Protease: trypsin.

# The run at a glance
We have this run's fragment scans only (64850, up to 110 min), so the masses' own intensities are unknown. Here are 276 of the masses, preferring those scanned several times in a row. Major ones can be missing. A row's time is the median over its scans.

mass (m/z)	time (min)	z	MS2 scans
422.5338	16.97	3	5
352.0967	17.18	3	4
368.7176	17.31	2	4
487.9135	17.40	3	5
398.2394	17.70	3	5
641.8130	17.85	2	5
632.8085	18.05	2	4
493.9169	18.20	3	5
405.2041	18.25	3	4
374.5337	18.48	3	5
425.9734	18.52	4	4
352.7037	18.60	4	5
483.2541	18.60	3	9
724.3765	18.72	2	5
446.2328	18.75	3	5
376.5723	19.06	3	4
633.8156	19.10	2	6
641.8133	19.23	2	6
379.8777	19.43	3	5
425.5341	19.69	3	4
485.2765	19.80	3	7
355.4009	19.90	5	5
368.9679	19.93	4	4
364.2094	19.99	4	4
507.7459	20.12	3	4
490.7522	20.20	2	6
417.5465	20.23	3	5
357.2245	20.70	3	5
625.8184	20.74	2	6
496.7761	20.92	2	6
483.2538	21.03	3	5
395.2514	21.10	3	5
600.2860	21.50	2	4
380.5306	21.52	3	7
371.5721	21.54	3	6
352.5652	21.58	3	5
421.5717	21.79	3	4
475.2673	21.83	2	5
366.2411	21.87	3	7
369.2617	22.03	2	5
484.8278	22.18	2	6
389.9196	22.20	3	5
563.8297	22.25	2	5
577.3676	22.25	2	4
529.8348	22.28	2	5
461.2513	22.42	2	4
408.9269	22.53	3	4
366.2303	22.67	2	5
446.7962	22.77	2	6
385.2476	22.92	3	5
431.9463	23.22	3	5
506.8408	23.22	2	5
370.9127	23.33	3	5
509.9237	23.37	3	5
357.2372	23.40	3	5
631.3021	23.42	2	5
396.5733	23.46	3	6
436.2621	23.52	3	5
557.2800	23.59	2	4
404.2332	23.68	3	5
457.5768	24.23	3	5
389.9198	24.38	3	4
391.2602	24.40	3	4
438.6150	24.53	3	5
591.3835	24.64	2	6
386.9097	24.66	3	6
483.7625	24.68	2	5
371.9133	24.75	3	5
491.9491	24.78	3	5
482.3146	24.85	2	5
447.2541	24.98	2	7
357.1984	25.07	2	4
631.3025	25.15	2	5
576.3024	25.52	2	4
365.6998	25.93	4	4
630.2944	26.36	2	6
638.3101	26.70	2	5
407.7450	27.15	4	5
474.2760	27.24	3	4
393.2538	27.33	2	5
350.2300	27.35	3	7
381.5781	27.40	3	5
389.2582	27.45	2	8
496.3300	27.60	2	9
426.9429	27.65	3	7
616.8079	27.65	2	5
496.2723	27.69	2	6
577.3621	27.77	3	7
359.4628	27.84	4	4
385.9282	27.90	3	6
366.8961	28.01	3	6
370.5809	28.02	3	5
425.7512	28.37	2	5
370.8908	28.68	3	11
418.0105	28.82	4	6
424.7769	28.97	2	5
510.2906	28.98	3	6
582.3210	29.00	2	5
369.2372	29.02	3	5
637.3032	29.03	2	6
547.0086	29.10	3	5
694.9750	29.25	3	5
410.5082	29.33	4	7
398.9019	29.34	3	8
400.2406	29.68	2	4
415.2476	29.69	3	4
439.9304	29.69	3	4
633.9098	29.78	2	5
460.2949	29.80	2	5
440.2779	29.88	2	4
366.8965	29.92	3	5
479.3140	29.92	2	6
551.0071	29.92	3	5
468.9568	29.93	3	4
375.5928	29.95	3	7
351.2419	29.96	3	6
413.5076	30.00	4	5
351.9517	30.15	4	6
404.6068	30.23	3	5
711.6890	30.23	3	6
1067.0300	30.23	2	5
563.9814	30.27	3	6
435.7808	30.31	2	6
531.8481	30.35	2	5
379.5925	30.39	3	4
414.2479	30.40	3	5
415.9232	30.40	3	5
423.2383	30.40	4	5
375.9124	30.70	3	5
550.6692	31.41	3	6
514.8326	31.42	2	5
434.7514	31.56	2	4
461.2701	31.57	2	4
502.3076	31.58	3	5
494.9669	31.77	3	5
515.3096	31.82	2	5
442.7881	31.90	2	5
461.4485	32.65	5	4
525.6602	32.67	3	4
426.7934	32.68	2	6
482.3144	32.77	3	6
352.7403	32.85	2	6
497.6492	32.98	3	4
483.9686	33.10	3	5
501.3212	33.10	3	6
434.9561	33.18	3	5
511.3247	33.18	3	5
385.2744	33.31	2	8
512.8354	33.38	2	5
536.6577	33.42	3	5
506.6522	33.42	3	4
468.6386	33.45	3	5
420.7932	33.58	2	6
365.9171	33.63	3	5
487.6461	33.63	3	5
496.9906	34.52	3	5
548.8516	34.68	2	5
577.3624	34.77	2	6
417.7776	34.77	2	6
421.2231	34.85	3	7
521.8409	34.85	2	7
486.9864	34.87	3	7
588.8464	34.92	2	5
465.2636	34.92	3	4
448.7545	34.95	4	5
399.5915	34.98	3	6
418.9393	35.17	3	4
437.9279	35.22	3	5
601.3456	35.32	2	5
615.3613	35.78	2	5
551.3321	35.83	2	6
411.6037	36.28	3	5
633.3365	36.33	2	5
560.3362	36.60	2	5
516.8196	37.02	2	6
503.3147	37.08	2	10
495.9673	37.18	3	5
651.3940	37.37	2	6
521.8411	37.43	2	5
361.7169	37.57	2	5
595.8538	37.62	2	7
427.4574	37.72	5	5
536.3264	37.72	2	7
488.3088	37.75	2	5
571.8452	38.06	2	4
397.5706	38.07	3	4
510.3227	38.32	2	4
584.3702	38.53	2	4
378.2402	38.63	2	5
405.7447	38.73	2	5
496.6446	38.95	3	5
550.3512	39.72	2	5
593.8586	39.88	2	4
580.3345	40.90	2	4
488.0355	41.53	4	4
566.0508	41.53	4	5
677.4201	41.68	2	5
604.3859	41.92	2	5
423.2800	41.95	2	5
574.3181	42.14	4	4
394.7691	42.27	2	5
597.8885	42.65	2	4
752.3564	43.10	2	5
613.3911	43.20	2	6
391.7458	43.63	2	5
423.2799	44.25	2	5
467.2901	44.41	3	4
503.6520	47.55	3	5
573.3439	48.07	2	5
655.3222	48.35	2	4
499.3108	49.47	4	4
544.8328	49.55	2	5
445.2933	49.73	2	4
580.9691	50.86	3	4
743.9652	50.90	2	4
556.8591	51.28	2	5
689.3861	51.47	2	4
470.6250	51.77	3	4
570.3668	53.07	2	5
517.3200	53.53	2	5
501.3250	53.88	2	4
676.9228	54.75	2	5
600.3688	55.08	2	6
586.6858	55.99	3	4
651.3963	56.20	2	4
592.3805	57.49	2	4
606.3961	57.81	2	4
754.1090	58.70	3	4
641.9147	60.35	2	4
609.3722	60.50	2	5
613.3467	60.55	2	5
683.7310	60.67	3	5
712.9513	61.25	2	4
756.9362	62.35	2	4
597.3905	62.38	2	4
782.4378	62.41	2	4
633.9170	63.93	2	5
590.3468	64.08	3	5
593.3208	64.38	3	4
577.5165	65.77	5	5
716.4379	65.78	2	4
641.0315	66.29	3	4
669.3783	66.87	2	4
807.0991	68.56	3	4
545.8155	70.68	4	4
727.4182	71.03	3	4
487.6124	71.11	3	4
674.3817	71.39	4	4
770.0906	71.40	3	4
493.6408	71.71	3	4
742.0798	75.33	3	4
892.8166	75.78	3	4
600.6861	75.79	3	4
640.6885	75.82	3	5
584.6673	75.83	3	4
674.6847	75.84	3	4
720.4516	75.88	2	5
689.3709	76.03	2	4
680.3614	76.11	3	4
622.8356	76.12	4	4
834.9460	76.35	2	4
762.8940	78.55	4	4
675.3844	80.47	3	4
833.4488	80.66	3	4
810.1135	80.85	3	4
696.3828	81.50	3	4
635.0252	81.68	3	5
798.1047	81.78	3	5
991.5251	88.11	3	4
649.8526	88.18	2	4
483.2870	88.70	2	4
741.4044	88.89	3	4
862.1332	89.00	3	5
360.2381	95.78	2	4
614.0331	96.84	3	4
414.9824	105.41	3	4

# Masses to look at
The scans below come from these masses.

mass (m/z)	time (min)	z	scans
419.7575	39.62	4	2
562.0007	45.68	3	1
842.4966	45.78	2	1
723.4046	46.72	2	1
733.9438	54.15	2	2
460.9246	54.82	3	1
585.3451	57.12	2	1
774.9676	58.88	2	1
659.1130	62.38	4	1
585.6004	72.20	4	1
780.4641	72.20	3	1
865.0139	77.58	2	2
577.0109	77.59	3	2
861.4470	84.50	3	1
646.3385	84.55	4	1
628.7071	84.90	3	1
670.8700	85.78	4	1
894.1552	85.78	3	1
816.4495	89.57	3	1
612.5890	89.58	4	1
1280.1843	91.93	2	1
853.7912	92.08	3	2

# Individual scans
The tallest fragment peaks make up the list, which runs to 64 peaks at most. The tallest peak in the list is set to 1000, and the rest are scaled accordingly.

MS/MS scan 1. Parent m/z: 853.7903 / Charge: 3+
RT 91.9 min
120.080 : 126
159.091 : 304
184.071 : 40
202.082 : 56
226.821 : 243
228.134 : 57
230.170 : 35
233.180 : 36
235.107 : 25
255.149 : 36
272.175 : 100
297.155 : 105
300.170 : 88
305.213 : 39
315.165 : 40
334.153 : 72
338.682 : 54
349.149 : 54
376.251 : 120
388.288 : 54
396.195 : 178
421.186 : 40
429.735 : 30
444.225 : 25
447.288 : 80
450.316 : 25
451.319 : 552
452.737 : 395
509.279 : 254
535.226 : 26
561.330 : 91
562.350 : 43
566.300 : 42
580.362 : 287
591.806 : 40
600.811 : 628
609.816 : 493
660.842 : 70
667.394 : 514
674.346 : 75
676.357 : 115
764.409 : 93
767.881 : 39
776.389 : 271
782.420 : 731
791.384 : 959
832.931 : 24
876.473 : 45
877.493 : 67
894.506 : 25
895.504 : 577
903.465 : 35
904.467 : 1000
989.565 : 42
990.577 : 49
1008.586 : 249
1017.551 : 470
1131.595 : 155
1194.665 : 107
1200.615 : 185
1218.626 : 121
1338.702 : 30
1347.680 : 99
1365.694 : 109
What each peak is:
F immonium 120.080
W immonium 159.091
NS-H2O internal 184.071
NS internal 202.082
LN internal 228.134
SF internal 235.107
WL-CO internal 272.175
LNS-H2O internal 297.155
WL internal 300.170
cleaved tag 305.213
LNS internal 315.165
FW internal 334.153
NSF internal 349.149
b1 376.251
SFW internal 421.186
b2 447.288
y1 451.319
NSFW internal 535.226
b3 561.330
y2-H2O 562.350
y2 580.362
y3 667.394
b4 676.357
y4-H2O 764.409
y4 782.420
b5 791.384
y12-NH3 2+ 876.473
y5-H2O 877.493
y5 895.504
b6 904.467
y6-H2O 990.577
y6 1008.586
b7 1017.551
b8 1131.595
y7 1194.665
b9-H2O 1200.615
b9 1218.626
b10-H2O 1347.680
b10 1365.694
Call: (tmtpro)-AANDDLLNSFWLLDSEK(tmtpro)
Estimated confidence: 99%
Other candidates: none found

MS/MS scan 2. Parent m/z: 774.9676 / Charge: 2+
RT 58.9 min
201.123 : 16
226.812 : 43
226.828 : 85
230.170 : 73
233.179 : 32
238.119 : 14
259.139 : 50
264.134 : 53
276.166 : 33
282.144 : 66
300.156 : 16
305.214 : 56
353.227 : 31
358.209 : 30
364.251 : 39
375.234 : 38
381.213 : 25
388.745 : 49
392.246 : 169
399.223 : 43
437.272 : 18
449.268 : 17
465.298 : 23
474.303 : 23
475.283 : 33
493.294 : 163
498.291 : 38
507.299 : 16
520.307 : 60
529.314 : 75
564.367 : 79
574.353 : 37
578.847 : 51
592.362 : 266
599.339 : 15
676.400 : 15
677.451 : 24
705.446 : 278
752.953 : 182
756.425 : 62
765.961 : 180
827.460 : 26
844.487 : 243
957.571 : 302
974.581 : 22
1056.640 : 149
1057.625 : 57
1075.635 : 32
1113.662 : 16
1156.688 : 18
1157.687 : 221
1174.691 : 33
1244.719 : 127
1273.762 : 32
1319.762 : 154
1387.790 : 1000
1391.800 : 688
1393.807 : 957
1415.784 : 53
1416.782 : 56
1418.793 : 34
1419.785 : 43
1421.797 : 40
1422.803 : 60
What each peak is:
y2-NH3 259.139
y2 276.166
PTT-H2O internal 282.144
PTT internal 300.156
cleaved tag 305.214
y3-NH3 358.209
a1 364.251
y3 375.234
b1 392.246
PTTV internal 399.223
a2 465.298
y4 474.303
b2-H2O 475.283
b2 493.294
PTTVV internal 498.291
y10-NH3 2+ 520.307
a3 564.367
b3-H2O 574.353
b3 592.362
PTTVVT internal 599.339
y6 676.400
a4 677.451
b4 705.446
y7-NH3 756.425
precursor-H2O 2+ 765.961
y8-NH3 827.460
y8 844.487
y9 957.571
b7 974.581
y10 1056.640
b8-H2O 1057.625
b8 1075.635
b9-H2O 1156.688
y11 1157.687
b9 1174.691
b10 1273.762
Call: (tmtpro)-STVLAPTTVVTR
Estimated confidence: 99%
Other candidates: none found

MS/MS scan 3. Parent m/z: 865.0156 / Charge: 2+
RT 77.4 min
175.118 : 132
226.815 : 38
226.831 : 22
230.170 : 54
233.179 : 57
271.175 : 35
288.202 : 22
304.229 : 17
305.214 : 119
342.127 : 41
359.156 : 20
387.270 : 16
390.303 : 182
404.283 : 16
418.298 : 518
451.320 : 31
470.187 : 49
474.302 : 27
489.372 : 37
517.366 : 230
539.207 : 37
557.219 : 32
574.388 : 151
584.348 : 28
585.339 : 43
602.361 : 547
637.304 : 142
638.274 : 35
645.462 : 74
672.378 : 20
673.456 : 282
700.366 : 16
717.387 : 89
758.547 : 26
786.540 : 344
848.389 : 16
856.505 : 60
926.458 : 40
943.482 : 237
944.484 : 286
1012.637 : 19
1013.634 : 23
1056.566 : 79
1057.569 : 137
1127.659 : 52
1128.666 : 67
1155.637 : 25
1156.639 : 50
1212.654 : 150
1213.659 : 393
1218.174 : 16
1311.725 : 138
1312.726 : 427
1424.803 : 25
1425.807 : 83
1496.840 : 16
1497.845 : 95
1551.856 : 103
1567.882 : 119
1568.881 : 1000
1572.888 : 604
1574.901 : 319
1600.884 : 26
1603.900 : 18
What each peak is:
y1 175.118
y2-NH3 271.175
y2 288.202
cleaved tag 305.214
PED internal 342.127
y3 387.270
a1 390.303
b1 418.298
PEDQ internal 470.187
y4 474.302
a2 489.372
b2 517.366
PEDQS internal 557.219
b3 574.388
y5-H2O 584.348
y5-NH3 585.339
y5 602.361
a4 645.462
b4 673.456
y6-NH3 700.366
y6 717.387
a5 758.547
b5 786.540
precursor-NH3 2+ 856.505
y8-NH3 926.458
y8 943.482
b7 1012.637
b7 isotope 1013.634
y9 1056.566
b8 1127.659
b8 isotope 1128.666
y10 1155.637
y11 1212.654
y12 1311.725
b11-NH3 1424.803
Call: (tmtpro)-LVGVIPEDQSVLR
Estimated confidence: 99%
Other candidates: none found

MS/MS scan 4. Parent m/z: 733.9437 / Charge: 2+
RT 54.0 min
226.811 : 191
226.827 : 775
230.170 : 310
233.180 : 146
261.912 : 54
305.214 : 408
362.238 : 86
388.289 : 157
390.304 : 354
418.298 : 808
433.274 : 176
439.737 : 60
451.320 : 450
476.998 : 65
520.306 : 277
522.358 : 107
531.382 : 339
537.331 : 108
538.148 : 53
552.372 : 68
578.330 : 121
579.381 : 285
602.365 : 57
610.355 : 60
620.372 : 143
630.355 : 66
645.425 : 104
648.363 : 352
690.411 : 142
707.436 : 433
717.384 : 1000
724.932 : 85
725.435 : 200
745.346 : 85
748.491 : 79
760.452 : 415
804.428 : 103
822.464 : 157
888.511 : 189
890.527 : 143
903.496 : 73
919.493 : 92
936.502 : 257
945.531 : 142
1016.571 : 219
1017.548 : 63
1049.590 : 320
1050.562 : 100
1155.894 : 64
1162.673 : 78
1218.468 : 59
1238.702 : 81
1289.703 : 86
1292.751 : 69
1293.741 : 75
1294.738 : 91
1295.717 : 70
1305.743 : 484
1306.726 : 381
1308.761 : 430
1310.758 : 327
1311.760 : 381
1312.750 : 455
What each peak is:
cleaved tag 305.214
a1 390.304
b1 418.298
y1 451.320
y2 522.358
b2 531.382
y3 579.381
b3 645.425
y4-NH3 690.411
y4 707.436
precursor-H2O 2+ 724.932
precursor-NH3 2+ 725.435
b4 760.452
y5 822.464
b5 888.511
y6 936.502
b6 945.531
b7 1016.571
y7 1049.590
Call: (tmtpro)-ILNDQGAK(tmtpro)
Estimated confidence: 99%
Other candidates: none found

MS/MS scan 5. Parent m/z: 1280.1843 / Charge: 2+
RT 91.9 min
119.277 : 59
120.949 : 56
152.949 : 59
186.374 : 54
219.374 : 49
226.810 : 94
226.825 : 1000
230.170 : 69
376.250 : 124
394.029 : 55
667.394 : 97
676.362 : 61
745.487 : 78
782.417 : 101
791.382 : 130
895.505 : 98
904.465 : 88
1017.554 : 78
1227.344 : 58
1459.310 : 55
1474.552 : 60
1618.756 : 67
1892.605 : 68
The same neutral mass as scan 1, at another charge and at about the same time. Recurring here: that scan's b1, b4, b5, b6, b7, y3, y4 and y5.
What each peak is:
b1 376.250
y3 667.394
b4 676.362
y4 782.417
b5 791.382
y5 895.505
b6 904.465
b7 1017.554
Call: (tmtpro)-AANDDLLNSFWLLDSEK(tmtpro)
Estimated confidence: 99%
Other candidates: none found

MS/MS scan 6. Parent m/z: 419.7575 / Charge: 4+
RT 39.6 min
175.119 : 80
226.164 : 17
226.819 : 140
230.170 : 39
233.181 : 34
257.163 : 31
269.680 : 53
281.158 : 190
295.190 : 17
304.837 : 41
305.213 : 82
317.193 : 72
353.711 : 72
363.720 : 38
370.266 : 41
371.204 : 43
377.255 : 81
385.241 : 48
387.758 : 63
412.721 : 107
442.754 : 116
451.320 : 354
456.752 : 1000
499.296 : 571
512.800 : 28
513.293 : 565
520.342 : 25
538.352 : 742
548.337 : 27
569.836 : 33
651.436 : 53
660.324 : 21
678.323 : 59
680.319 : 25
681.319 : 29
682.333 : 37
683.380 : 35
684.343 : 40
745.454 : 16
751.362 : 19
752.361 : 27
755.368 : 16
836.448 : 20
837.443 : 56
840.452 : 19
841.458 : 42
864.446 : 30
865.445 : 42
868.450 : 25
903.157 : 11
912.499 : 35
What each peak is:
y1 2+ 226.164
y2 2+ 269.680
b4 3+ 281.158
b2 2+ 295.190
b5 3+ 304.837
cleaved tag 305.213
b3 2+ 363.720
ALIS internal 385.241
b4-NH3 2+ 412.721
y1 451.320
b5 2+ 456.752
b6 2+ 513.293
y2-H2O 520.342
y2 538.352
b7 2+ 569.836
y3 651.436
b4 841.458
b5 912.499
Call: (tmtpro)-QRHDALISK(tmtpro)
Estimated confidence: 99%
Other candidates: none found

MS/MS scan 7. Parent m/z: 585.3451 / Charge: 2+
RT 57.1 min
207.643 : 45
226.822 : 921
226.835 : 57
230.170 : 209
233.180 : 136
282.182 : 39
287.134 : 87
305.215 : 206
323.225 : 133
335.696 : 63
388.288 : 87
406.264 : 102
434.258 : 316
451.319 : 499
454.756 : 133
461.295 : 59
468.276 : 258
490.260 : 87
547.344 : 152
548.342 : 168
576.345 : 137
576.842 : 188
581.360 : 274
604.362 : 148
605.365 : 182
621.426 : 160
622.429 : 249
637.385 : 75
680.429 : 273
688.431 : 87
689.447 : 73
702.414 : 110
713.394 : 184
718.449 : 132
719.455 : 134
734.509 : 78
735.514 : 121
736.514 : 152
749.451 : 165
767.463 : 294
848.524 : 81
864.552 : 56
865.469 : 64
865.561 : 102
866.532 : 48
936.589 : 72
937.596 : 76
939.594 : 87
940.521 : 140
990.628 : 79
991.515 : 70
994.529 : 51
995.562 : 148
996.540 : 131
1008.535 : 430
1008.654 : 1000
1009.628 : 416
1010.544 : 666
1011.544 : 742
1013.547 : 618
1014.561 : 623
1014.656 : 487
What each peak is:
y2-NH3 287.134
cleaved tag 305.215
b1 468.276
y4 490.260
precursor-H2O 2+ 576.345
precursor-H2O 2+ isotope 576.842
b2 581.360
b3 680.429
y6 702.414
b4-H2O 749.451
b4 767.463
b5-H2O 848.524
b5 866.532
b6 995.562
Call: (tmtpro)-YLVSVER
Estimated confidence: 99%
Other candidates: none found

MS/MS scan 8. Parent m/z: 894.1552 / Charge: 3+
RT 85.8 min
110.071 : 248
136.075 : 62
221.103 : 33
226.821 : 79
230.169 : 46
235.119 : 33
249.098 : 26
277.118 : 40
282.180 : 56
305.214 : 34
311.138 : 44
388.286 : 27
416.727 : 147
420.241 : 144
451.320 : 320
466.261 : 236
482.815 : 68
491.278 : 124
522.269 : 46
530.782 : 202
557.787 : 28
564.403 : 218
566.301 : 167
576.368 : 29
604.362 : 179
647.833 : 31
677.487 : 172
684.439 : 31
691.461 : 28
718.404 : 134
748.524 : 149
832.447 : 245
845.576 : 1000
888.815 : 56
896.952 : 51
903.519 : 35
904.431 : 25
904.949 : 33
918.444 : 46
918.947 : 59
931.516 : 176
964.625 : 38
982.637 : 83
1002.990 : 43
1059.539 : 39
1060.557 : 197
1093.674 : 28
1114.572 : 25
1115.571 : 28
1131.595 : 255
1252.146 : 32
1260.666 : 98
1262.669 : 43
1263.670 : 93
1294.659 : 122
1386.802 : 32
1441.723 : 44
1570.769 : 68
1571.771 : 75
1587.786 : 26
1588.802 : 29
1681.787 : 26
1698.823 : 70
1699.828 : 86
What each peak is:
H immonium 110.071
Y immonium 136.075
HP internal 235.119
FE internal 277.118
PAL internal 282.180
cleaved tag 305.214
YF internal 311.138
b1 420.241
y1 451.320
b2 491.278
y2 564.403
a3 576.368
b3 604.362
y3 677.487
b4 718.404
y4 748.524
b5 832.447
y5 845.576
a6 903.519
b13 2+ 918.444
b13 2+ isotope 918.947
b6 931.516
y6 982.637
b7 1060.557
y7-NH3 1093.674
b8-NH3 1114.572
b17 2+ 1115.571
b8 1131.595
b9 1294.659
y9 1386.802
b10 1441.723
b11 1570.769
b11 isotope 1571.771
b12-NH3 1681.787
b12 1698.823
b12 isotope 1699.828
Call: (tmtpro)-DAINNVEAYFEQHPALLK(tmtpro)
Estimated confidence: 99%
Other candidates: none found

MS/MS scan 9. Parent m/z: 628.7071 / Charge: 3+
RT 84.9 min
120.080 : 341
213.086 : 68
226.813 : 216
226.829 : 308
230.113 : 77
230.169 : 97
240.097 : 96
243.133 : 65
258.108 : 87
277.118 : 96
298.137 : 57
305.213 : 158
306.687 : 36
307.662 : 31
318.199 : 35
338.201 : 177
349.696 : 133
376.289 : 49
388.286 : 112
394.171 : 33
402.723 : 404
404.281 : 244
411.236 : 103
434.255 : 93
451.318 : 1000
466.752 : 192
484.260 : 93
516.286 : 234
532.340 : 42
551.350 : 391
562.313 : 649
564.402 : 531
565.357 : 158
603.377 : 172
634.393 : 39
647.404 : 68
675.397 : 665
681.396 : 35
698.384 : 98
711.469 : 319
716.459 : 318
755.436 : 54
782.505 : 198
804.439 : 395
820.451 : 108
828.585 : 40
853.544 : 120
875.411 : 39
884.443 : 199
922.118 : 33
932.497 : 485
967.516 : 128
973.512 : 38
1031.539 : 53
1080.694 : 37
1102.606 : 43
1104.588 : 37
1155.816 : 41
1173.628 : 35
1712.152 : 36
What each peak is:
F immonium 120.080
EQ-CO internal 230.113
EQ-H2O internal 240.097
IE internal 243.133
EQ internal 258.108
cleaved tag 305.213
b1 434.255
y1 451.318
b2 562.313
y2 564.402
a3 647.404
b3 675.397
y3 711.469
y4 782.505
b4 804.439
y5 853.544
b5 932.497
b7 1102.606
b8 1173.628
Call: (tmtpro)-EQIEQVAAFLK(tmtpro)
Estimated confidence: 99%
Other candidates: none found

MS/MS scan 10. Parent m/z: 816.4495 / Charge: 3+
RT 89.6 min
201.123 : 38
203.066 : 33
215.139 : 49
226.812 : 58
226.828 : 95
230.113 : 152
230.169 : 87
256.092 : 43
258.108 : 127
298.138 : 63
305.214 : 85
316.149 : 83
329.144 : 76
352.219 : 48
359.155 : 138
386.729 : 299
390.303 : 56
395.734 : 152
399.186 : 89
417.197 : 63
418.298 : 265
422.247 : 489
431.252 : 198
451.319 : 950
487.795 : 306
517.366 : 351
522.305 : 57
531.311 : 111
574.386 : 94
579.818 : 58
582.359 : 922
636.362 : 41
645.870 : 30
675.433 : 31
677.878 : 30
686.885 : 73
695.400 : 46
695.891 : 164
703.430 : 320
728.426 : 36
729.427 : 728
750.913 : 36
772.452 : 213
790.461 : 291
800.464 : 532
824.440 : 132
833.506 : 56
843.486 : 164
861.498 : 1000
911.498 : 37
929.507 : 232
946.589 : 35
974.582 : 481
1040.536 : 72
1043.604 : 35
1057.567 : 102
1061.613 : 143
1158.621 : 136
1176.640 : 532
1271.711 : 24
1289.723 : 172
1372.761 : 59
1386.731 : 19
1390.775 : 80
What each peak is:
LS internal 201.123
SD internal 203.066
LT internal 215.139
TQ internal 230.113
QE internal 258.108
LSD-H2O internal 298.138
cleaved tag 305.214
LSD internal 316.149
QEA internal 329.144
TQE internal 359.155
a1 390.303
SDLT internal 417.197
b1 418.298
y1 451.319
b2 517.366
b3 574.386
y2 582.359
a4 675.433
b4 703.430
y3 729.427
b5-H2O 772.452
b5 790.461
y4 800.464
a6 833.506
b6-H2O 843.486
b6 861.498
y5-H2O 911.498
y5 929.507
a7 946.589
b7 974.582
y6-NH3 1040.536
b8-H2O 1043.604
y6 1057.567
b8 1061.613
y7 1158.621
b9 1176.640
b10 1289.723
b11-H2O 1372.761
y9 1386.731
b11 1390.775
Call: (tmtpro)-LVGESALSDLTQEAFMK(tmtpro)
Estimated confidence: 99%
Other candidates: none found

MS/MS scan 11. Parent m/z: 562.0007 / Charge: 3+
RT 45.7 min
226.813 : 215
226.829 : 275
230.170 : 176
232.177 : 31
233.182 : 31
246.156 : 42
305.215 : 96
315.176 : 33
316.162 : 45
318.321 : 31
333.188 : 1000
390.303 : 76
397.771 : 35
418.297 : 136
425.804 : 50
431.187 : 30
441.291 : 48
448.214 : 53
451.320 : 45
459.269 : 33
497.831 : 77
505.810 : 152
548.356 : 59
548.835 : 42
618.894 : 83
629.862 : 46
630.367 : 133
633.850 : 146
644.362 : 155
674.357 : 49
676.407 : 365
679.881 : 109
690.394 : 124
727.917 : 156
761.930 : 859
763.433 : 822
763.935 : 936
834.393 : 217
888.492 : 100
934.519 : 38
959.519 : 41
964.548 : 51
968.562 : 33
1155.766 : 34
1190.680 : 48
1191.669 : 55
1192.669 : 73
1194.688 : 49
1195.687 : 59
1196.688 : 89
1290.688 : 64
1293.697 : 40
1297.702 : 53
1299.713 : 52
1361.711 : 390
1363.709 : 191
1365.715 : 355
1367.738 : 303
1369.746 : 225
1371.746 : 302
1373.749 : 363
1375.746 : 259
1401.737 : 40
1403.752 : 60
What each peak is:
y2 246.156
cleaved tag 305.215
y3-H2O 315.176
y3-NH3 316.162
y3 333.188
a1 390.303
b1 418.297
b2 2+ 425.804
y4-NH3 431.187
y4 448.214
b4 2+ 497.831
b6 2+ 618.894
y9 2+ 633.850
b7 2+ 676.407
y8 834.393
Call: (tmtpro)-LK(tmtpro)GSEIDSAR
Estimated confidence: 99%
Other candidates: none found

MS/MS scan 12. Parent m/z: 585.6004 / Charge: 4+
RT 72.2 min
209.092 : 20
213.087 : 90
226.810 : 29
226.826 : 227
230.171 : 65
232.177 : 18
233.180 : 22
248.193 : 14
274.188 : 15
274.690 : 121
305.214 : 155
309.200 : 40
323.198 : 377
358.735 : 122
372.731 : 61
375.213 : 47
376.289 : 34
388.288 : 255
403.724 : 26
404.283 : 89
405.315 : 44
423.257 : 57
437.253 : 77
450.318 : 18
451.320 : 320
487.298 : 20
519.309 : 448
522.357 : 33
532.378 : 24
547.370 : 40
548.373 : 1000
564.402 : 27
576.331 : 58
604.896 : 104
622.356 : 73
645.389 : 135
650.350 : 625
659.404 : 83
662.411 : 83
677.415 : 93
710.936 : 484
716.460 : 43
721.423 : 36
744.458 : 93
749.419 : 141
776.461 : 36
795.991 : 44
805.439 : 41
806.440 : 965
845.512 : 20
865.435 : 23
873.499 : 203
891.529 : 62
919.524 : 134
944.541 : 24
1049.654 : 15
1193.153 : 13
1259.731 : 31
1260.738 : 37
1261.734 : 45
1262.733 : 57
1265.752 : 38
What each peak is:
PD internal 213.087
y2 2+ 274.690
cleaved tag 305.214
a1 376.289
b1 404.283
y1 451.320
b2 519.309
K(tmtpro)V internal 532.378
y2 548.373
y5 2+ 604.896
a3 622.356
PDK(tmtpro) internal 645.389
b3 650.350
y3-H2O 659.404
y6 2+ 662.411
y3 677.415
y7 2+ 710.936
a4 721.423
PDK(tmtpro)V internal 744.458
b4 749.419
y9 2+ 795.991
b5 806.440
PDK(tmtpro)VE internal 873.499
a6 891.529
b6 919.524
Call: (tmtpro)-VDMVGLPDK(tmtpro)VEPK(tmtpro)
Estimated confidence: 99%
Other candidates: none found

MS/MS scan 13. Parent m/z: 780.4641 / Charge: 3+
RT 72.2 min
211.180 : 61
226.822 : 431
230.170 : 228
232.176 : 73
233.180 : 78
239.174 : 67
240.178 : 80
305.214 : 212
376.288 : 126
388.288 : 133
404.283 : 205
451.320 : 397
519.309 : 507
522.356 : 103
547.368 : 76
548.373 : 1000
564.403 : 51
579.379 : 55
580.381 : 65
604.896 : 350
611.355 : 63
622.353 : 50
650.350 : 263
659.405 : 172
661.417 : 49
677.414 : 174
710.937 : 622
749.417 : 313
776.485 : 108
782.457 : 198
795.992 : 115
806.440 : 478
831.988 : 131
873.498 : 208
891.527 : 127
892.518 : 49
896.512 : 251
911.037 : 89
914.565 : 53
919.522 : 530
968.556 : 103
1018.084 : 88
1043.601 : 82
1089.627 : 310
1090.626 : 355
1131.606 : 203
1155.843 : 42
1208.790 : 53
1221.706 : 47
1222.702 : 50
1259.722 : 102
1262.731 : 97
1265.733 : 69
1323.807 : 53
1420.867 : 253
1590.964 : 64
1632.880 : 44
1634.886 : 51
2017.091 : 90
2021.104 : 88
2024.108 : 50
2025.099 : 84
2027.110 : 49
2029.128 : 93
The same neutral mass as scan 12, in a different charge state and at about the same time. Shared peaks include scan 12's b5, b6, y1, y2, y3, y5 2+, y7 2+ and y9 2+.
What each peak is:
cleaved tag 305.214
a1 376.288
b1 404.283
y1 451.320
b2 519.309
y2 548.373
y5 2+ 604.896
a3 622.353
b3 650.350
y3-H2O 659.405
K(tmtpro)VE internal 661.417
y3 677.414
y7 2+ 710.937
b4 749.417
y4 776.485
b9 2+ 782.457
y9 2+ 795.992
b5 806.440
b10 2+ 831.988
PDK(tmtpro)VE internal 873.498
a6 891.527
b11 2+ 896.512
y11 2+ 911.037
b6 919.522
y12 2+ 968.556
b8 1131.606
y5 1208.790
y6 1323.807
y7 1420.867
y9 1590.964
Call: (tmtpro)-VDMVGLPDK(tmtpro)VEPK(tmtpro)
Estimated confidence: 99%
Other candidates: none found

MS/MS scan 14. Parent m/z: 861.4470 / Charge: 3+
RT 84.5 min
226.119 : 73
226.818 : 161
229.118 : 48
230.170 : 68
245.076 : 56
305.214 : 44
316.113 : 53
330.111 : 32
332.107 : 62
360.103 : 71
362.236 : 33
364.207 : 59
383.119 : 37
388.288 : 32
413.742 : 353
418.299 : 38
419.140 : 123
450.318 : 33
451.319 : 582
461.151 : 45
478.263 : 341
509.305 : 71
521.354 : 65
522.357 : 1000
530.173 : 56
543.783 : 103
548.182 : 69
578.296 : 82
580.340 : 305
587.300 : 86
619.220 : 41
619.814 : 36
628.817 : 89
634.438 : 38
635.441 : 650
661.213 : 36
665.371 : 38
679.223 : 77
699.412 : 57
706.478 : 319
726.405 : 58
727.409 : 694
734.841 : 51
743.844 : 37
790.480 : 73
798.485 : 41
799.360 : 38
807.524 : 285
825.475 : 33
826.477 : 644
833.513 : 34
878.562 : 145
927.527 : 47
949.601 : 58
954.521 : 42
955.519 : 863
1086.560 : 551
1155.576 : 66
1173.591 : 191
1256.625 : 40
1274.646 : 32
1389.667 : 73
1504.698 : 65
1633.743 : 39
What each peak is:
VE internal 229.118
DE internal 245.076
cleaved tag 305.214
DEA internal 316.113
TDD internal 332.107
DDE internal 360.103
b1 362.236
STDD internal 419.140
y1 451.319
TDDE internal 461.151
b2 509.305
y2 522.357
b3 580.340
y3 635.441
a4 699.412
y4 706.478
b4 727.409
a5 798.485
y5 807.524
b5 826.477
y6 878.562
a6 927.527
y7 949.601
b6 955.519
b7 1086.560
b8-H2O 1155.576
b8 1173.591
b9-H2O 1256.625
b9 1274.646
b10 1389.667
b11 1504.698
b12 1633.743
Call: (tmtpro)-GFAFVEMSTDDEAATAIAK(tmtpro)
Estimated confidence: 99%
Other candidates: none found

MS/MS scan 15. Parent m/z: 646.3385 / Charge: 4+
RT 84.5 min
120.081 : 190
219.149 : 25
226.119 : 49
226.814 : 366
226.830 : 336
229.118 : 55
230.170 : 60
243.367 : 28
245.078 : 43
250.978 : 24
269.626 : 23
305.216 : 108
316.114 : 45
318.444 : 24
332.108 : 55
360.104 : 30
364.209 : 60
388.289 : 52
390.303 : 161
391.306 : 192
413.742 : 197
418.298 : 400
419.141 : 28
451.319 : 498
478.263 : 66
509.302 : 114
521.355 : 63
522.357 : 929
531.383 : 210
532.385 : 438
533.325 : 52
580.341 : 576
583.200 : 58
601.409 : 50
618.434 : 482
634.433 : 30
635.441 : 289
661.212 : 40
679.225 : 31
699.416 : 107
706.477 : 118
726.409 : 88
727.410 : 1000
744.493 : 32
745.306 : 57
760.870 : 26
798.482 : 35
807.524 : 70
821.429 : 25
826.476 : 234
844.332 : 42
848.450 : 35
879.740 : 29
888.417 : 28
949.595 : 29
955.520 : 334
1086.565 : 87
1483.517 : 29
Same neutral mass as scan 14, at another charge and at about the same time. Recurring here: scan 14's b6, b7, y1, y2, y3, y4, y5 and y7.
What each peak is:
F immonium 120.081
VE internal 229.118
DE internal 245.078
cleaved tag 305.216
DEA internal 316.114
TDD internal 332.108
DDE internal 360.104
STDD internal 419.141
y1 451.319
b2 509.302
y2 522.357
b3 580.341
y3 635.441
a4 699.416
y4 706.477
b4 727.410
a5 798.482
y5 807.524
b5 826.476
y7 949.595
b6 955.520
b7 1086.565
Call: (tmtpro)-GFAFVEMSTDDEAATAIAK(tmtpro)
Estimated confidence: 99%
Other candidates: none found

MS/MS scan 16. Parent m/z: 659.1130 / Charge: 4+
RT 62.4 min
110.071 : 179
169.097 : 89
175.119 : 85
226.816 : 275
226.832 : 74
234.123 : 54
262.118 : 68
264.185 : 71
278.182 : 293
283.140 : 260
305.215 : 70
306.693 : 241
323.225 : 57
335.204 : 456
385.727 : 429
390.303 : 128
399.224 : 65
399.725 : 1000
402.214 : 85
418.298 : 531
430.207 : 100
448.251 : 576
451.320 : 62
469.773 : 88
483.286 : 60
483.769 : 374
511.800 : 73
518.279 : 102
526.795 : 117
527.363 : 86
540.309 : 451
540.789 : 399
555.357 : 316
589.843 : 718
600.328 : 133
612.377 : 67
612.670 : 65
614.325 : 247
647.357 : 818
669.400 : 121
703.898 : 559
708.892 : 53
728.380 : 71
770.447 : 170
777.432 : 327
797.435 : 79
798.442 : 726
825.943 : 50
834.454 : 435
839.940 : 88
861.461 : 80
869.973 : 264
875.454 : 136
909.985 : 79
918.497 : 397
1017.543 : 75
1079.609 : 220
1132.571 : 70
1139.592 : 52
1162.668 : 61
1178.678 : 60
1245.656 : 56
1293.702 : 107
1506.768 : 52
What each peak is:
H immonium 110.071
PA internal 169.097
y1 175.119
NF-CO internal 234.123
NF internal 262.118
b2 2+ 278.182
PAN internal 283.140
cleaved tag 305.215
b3 2+ 306.693
b4 2+ 335.204
a1 390.303
b5 2+ 399.725
b1 418.298
PANF internal 430.207
b6 2+ 448.251
y6 2+ 483.286
b7 2+ 483.769
y7 2+ 511.800
a2 527.363
y8 2+ 540.309
b8 2+ 540.789
b2 555.357
y9 2+ 589.843
b3 612.377
y15 3+ 612.670
b9 2+ 614.325
y10 2+ 647.357
b4 669.400
y11 2+ 703.898
b11 2+ 728.380
a5 770.447
y12 2+ 777.432
b5 798.442
y13 2+ 834.454
y14-NH3 2+ 861.461
y14 2+ 869.973
y15-NH3 2+ 909.985
y15 2+ 918.497
y8 1079.609
y9 1178.678
y10 1293.702
Call: (tmtpro)-LHGGEPANFLDVGGGATK(tmtpro)ER
Estimated confidence: 99%
Other candidates: none found

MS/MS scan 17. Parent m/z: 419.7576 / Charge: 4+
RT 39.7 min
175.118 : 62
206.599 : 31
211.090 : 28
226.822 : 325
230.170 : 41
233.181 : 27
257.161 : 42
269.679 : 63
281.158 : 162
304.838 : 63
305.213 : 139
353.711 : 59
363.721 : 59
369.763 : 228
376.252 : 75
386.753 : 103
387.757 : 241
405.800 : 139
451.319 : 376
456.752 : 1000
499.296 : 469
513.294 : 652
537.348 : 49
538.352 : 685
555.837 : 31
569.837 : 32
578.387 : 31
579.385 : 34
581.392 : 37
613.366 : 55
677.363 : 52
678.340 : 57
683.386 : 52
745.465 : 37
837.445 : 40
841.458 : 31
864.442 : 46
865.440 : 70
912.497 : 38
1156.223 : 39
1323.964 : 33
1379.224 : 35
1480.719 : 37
The same precursor as scan 6 and at about the same time. Shared peaks include scan 6's b5, b5 2+, b5 3+, b6 2+, b7 2+, y1, y2 and y2 2+.
What each peak is:
y2 2+ 269.679
b4 3+ 281.158
b5 3+ 304.838
cleaved tag 305.213
b3 2+ 363.721
y1 451.319
b5 2+ 456.752
b6 2+ 513.294
y2 538.352
b7 2+ 569.837
y8-H2O 2+ 613.366
b4 841.458
b5 912.497
Call: (tmtpro)-QRHDALISK(tmtpro)
Estimated confidence: 99%
Other candidates: none found

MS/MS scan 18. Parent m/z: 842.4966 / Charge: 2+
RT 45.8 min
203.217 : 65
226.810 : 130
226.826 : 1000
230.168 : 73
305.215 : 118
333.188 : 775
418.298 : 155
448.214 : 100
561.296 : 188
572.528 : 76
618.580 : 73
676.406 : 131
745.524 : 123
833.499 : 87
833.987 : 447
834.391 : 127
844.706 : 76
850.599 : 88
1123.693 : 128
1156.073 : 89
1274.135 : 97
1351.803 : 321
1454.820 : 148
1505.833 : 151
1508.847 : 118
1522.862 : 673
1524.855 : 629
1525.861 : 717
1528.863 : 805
The same neutral mass as scan 11, in a different charge state and at about the same time. The peaks in common include that scan's b1, b7 2+, y3, y4 and y8.
What each peak is:
cleaved tag 305.215
y3 333.188
b1 418.298
y4 448.214
y5 561.296
b7 2+ 676.406
precursor-NH3 2+ 833.987
y8 834.391
b2 850.599
b5 1123.693
b7 1351.803
Call: (tmtpro)-LK(tmtpro)GSEIDSAR
Estimated confidence: 99%
Other candidates: none found

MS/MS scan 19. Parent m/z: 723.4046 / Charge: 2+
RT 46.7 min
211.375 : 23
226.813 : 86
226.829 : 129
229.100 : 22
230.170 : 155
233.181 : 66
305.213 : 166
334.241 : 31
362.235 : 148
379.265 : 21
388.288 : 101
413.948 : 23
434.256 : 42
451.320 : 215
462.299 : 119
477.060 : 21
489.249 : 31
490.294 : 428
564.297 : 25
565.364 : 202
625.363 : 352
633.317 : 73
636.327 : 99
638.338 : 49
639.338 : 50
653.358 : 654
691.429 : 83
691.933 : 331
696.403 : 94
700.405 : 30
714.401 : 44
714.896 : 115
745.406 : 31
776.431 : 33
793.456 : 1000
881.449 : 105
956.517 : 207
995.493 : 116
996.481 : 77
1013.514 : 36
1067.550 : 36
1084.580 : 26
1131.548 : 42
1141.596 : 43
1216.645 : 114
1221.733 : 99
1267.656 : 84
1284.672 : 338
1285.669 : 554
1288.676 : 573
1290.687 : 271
What each peak is:
PM internal 229.100
cleaved tag 305.213
a1 334.241
b1 362.235
y1 451.320
a2 462.299
b2 490.294
y2 565.364
a3 625.363
b3-NH3 636.327
b3 653.358
y3 696.403
precursor-H2O 2+ 714.401
precursor-NH3 2+ 714.896
y4-NH3 776.431
y4 793.456
b5 881.449
y5 956.517
b6 995.493
y6-NH3 1067.550
y6 1084.580
Call: (tmtpro)-GQYPMNK(tmtpro)
Estimated confidence: 99%
Other candidates: none found

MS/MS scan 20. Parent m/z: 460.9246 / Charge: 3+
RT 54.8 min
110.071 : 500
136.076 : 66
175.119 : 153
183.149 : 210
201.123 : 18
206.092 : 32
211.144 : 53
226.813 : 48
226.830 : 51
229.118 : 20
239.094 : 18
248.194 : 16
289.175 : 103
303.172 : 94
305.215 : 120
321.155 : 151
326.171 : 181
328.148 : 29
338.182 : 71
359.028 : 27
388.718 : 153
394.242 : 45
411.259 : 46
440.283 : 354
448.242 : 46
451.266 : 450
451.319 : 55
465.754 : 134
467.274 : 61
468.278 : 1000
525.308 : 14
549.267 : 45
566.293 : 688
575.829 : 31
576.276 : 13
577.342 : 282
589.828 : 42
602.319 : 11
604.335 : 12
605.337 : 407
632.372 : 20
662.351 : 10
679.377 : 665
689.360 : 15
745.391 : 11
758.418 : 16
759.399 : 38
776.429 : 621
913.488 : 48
What each peak is:
H immonium 110.071
Y immonium 136.076
y1 175.119
PL-CO internal 183.149
LD-CO internal 201.123
PL internal 211.144
LD internal 229.118
b2 2+ 303.172
cleaved tag 305.215
y2-NH3 321.155
PLD internal 326.171
y2 338.182
y6 2+ 388.718
a1 440.283
y7-H2O 2+ 448.242
y3 451.266
b5 2+ 465.754
b1 468.278
y4-NH3 549.267
y4 566.293
a2 577.342
PLDIY internal 602.319
b2 605.337
y5-NH3 662.351
y5 679.377
y6-H2O 758.418
y6-NH3 759.399
y6 776.429
y7 913.488
Call: (tmtpro)-YHPLDIYR
Estimated confidence: 99%
Other candidates: none found

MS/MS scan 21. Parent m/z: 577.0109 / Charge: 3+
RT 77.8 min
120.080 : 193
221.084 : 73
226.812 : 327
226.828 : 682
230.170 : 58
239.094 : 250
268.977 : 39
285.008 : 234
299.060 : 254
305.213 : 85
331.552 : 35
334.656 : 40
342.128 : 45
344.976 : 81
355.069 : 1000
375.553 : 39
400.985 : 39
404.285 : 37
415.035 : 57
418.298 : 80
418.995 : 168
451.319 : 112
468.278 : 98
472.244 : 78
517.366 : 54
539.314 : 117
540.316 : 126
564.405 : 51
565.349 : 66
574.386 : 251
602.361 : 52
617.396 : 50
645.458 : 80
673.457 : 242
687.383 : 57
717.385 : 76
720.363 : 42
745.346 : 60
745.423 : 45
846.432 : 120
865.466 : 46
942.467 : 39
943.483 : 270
Same neutral mass as scan 3, at another charge and at about the same time. Shared peaks include that scan's b1, b2, b3, b4, y5, y6 and y8.
What each peak is:
cleaved tag 305.213
PED internal 342.128
b1 418.298
y8 2+ 472.244
b2 517.366
b3 574.386
y5 602.361
a4 645.458
b4 673.457
y6 717.385
y7 846.432
y8 943.483
Call: (tmtpro)-LVGVIPEDQSVLR
Estimated confidence: 99%
Other candidates: none found

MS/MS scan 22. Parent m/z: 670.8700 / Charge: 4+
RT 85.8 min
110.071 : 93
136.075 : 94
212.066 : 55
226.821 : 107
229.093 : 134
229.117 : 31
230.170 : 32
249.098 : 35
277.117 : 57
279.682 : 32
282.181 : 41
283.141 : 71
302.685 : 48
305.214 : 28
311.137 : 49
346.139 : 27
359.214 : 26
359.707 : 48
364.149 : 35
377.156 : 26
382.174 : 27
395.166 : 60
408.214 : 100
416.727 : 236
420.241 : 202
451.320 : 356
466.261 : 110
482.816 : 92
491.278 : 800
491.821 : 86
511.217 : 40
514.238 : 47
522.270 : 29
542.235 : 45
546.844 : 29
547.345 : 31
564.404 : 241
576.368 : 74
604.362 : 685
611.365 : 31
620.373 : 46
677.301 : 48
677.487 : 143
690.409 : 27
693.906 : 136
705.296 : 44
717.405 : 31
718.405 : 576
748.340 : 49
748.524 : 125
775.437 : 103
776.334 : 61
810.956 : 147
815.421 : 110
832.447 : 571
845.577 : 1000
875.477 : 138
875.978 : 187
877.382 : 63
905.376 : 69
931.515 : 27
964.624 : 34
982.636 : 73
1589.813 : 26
The same neutral mass as scan 8, at another charge and at about the same time. Shared peaks include scan 8's b5, b6, y1, y2, y3, y4, y5 and y6.
What each peak is:
H immonium 110.071
Y immonium 136.075
NN internal 229.093
VE internal 229.117
FE internal 277.117
PAL internal 282.181
YF-CO internal 283.141
cleaved tag 305.214
YF internal 311.137
EAY-H2O internal 346.139
EAY internal 364.149
EQH-H2O internal 377.156
AYF internal 382.174
EQH internal 395.166
b1 420.241
y1 451.320
b2 491.278
y6 2+ 491.821
EAYF internal 511.217
FEQH internal 542.235
y2 564.404
a3 576.368
b3 604.362
y8-H2O 2+ 611.365
y8 2+ 620.373
y3 677.487
a4 690.409
y9 2+ 693.906
b4 718.405
y4 748.524
y10 2+ 775.437
y11 2+ 810.956
b5-NH3 815.421
b5 832.447
y5 845.577
y12 2+ 875.477
y12 2+ isotope 875.978
b6 931.515
y6 982.636
Call: (tmtpro)-DAINNVEAYFEQHPALLK(tmtpro)
Estimated confidence: 99%
Other candidates: none found

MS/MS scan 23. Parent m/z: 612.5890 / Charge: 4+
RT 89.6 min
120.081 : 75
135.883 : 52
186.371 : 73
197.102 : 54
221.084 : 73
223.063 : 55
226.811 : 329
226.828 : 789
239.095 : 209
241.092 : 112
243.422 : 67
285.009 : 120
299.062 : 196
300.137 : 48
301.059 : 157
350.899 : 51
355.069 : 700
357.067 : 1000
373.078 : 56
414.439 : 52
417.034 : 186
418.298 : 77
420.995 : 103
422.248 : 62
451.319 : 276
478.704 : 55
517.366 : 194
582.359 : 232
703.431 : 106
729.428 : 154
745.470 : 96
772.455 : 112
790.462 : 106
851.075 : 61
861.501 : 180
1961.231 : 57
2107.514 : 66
The same neutral mass as scan 10, in a different charge state and at about the same time. The peaks in common include that scan's b1, b2, b4, b5, b6, y1, y2 and y3.
What each peak is:
F immonium 120.081
b1 418.298
y1 451.319
b2 517.366
y2 582.359
b4 703.431
y3 729.428
b5-H2O 772.455
b5 790.462
b6 861.501
Call: (tmtpro)-LVGESALSDLTQEAFMK(tmtpro)
Estimated confidence: 99%
Other candidates: none found

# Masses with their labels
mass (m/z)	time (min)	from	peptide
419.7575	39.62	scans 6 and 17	(tmtpro)-QRHDALISK(tmtpro)
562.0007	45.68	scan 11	(tmtpro)-LK(tmtpro)GSEIDSAR
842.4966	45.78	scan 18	(tmtpro)-LK(tmtpro)GSEIDSAR
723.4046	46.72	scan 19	(tmtpro)-GQYPMNK(tmtpro)
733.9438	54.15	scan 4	(tmtpro)-ILNDQGAK(tmtpro)
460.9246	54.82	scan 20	(tmtpro)-YHPLDIYR
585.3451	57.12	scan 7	(tmtpro)-YLVSVER
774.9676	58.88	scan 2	(tmtpro)-STVLAPTTVVTR
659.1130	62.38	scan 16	(tmtpro)-LHGGEPANFLDVGGGATK(tmtpro)ER
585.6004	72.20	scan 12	(tmtpro)-VDMVGLPDK(tmtpro)VEPK(tmtpro)
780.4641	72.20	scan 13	(tmtpro)-VDMVGLPDK(tmtpro)VEPK(tmtpro)
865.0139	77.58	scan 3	(tmtpro)-LVGVIPEDQSVLR
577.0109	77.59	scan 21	(tmtpro)-LVGVIPEDQSVLR
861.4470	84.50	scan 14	(tmtpro)-GFAFVEMSTDDEAATAIAK(tmtpro)
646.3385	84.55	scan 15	(tmtpro)-GFAFVEMSTDDEAATAIAK(tmtpro)
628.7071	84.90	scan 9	(tmtpro)-EQIEQVAAFLK(tmtpro)
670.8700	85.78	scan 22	(tmtpro)-DAINNVEAYFEQHPALLK(tmtpro)
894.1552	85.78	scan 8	(tmtpro)-DAINNVEAYFEQHPALLK(tmtpro)
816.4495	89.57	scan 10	(tmtpro)-LVGESALSDLTQEAFMK(tmtpro)
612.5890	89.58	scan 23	(tmtpro)-LVGESALSDLTQEAFMK(tmtpro)
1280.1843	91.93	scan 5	(tmtpro)-AANDDLLNSFWLLDSEK(tmtpro)
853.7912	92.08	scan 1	(tmtpro)-AANDDLLNSFWLLDSEK(tmtpro)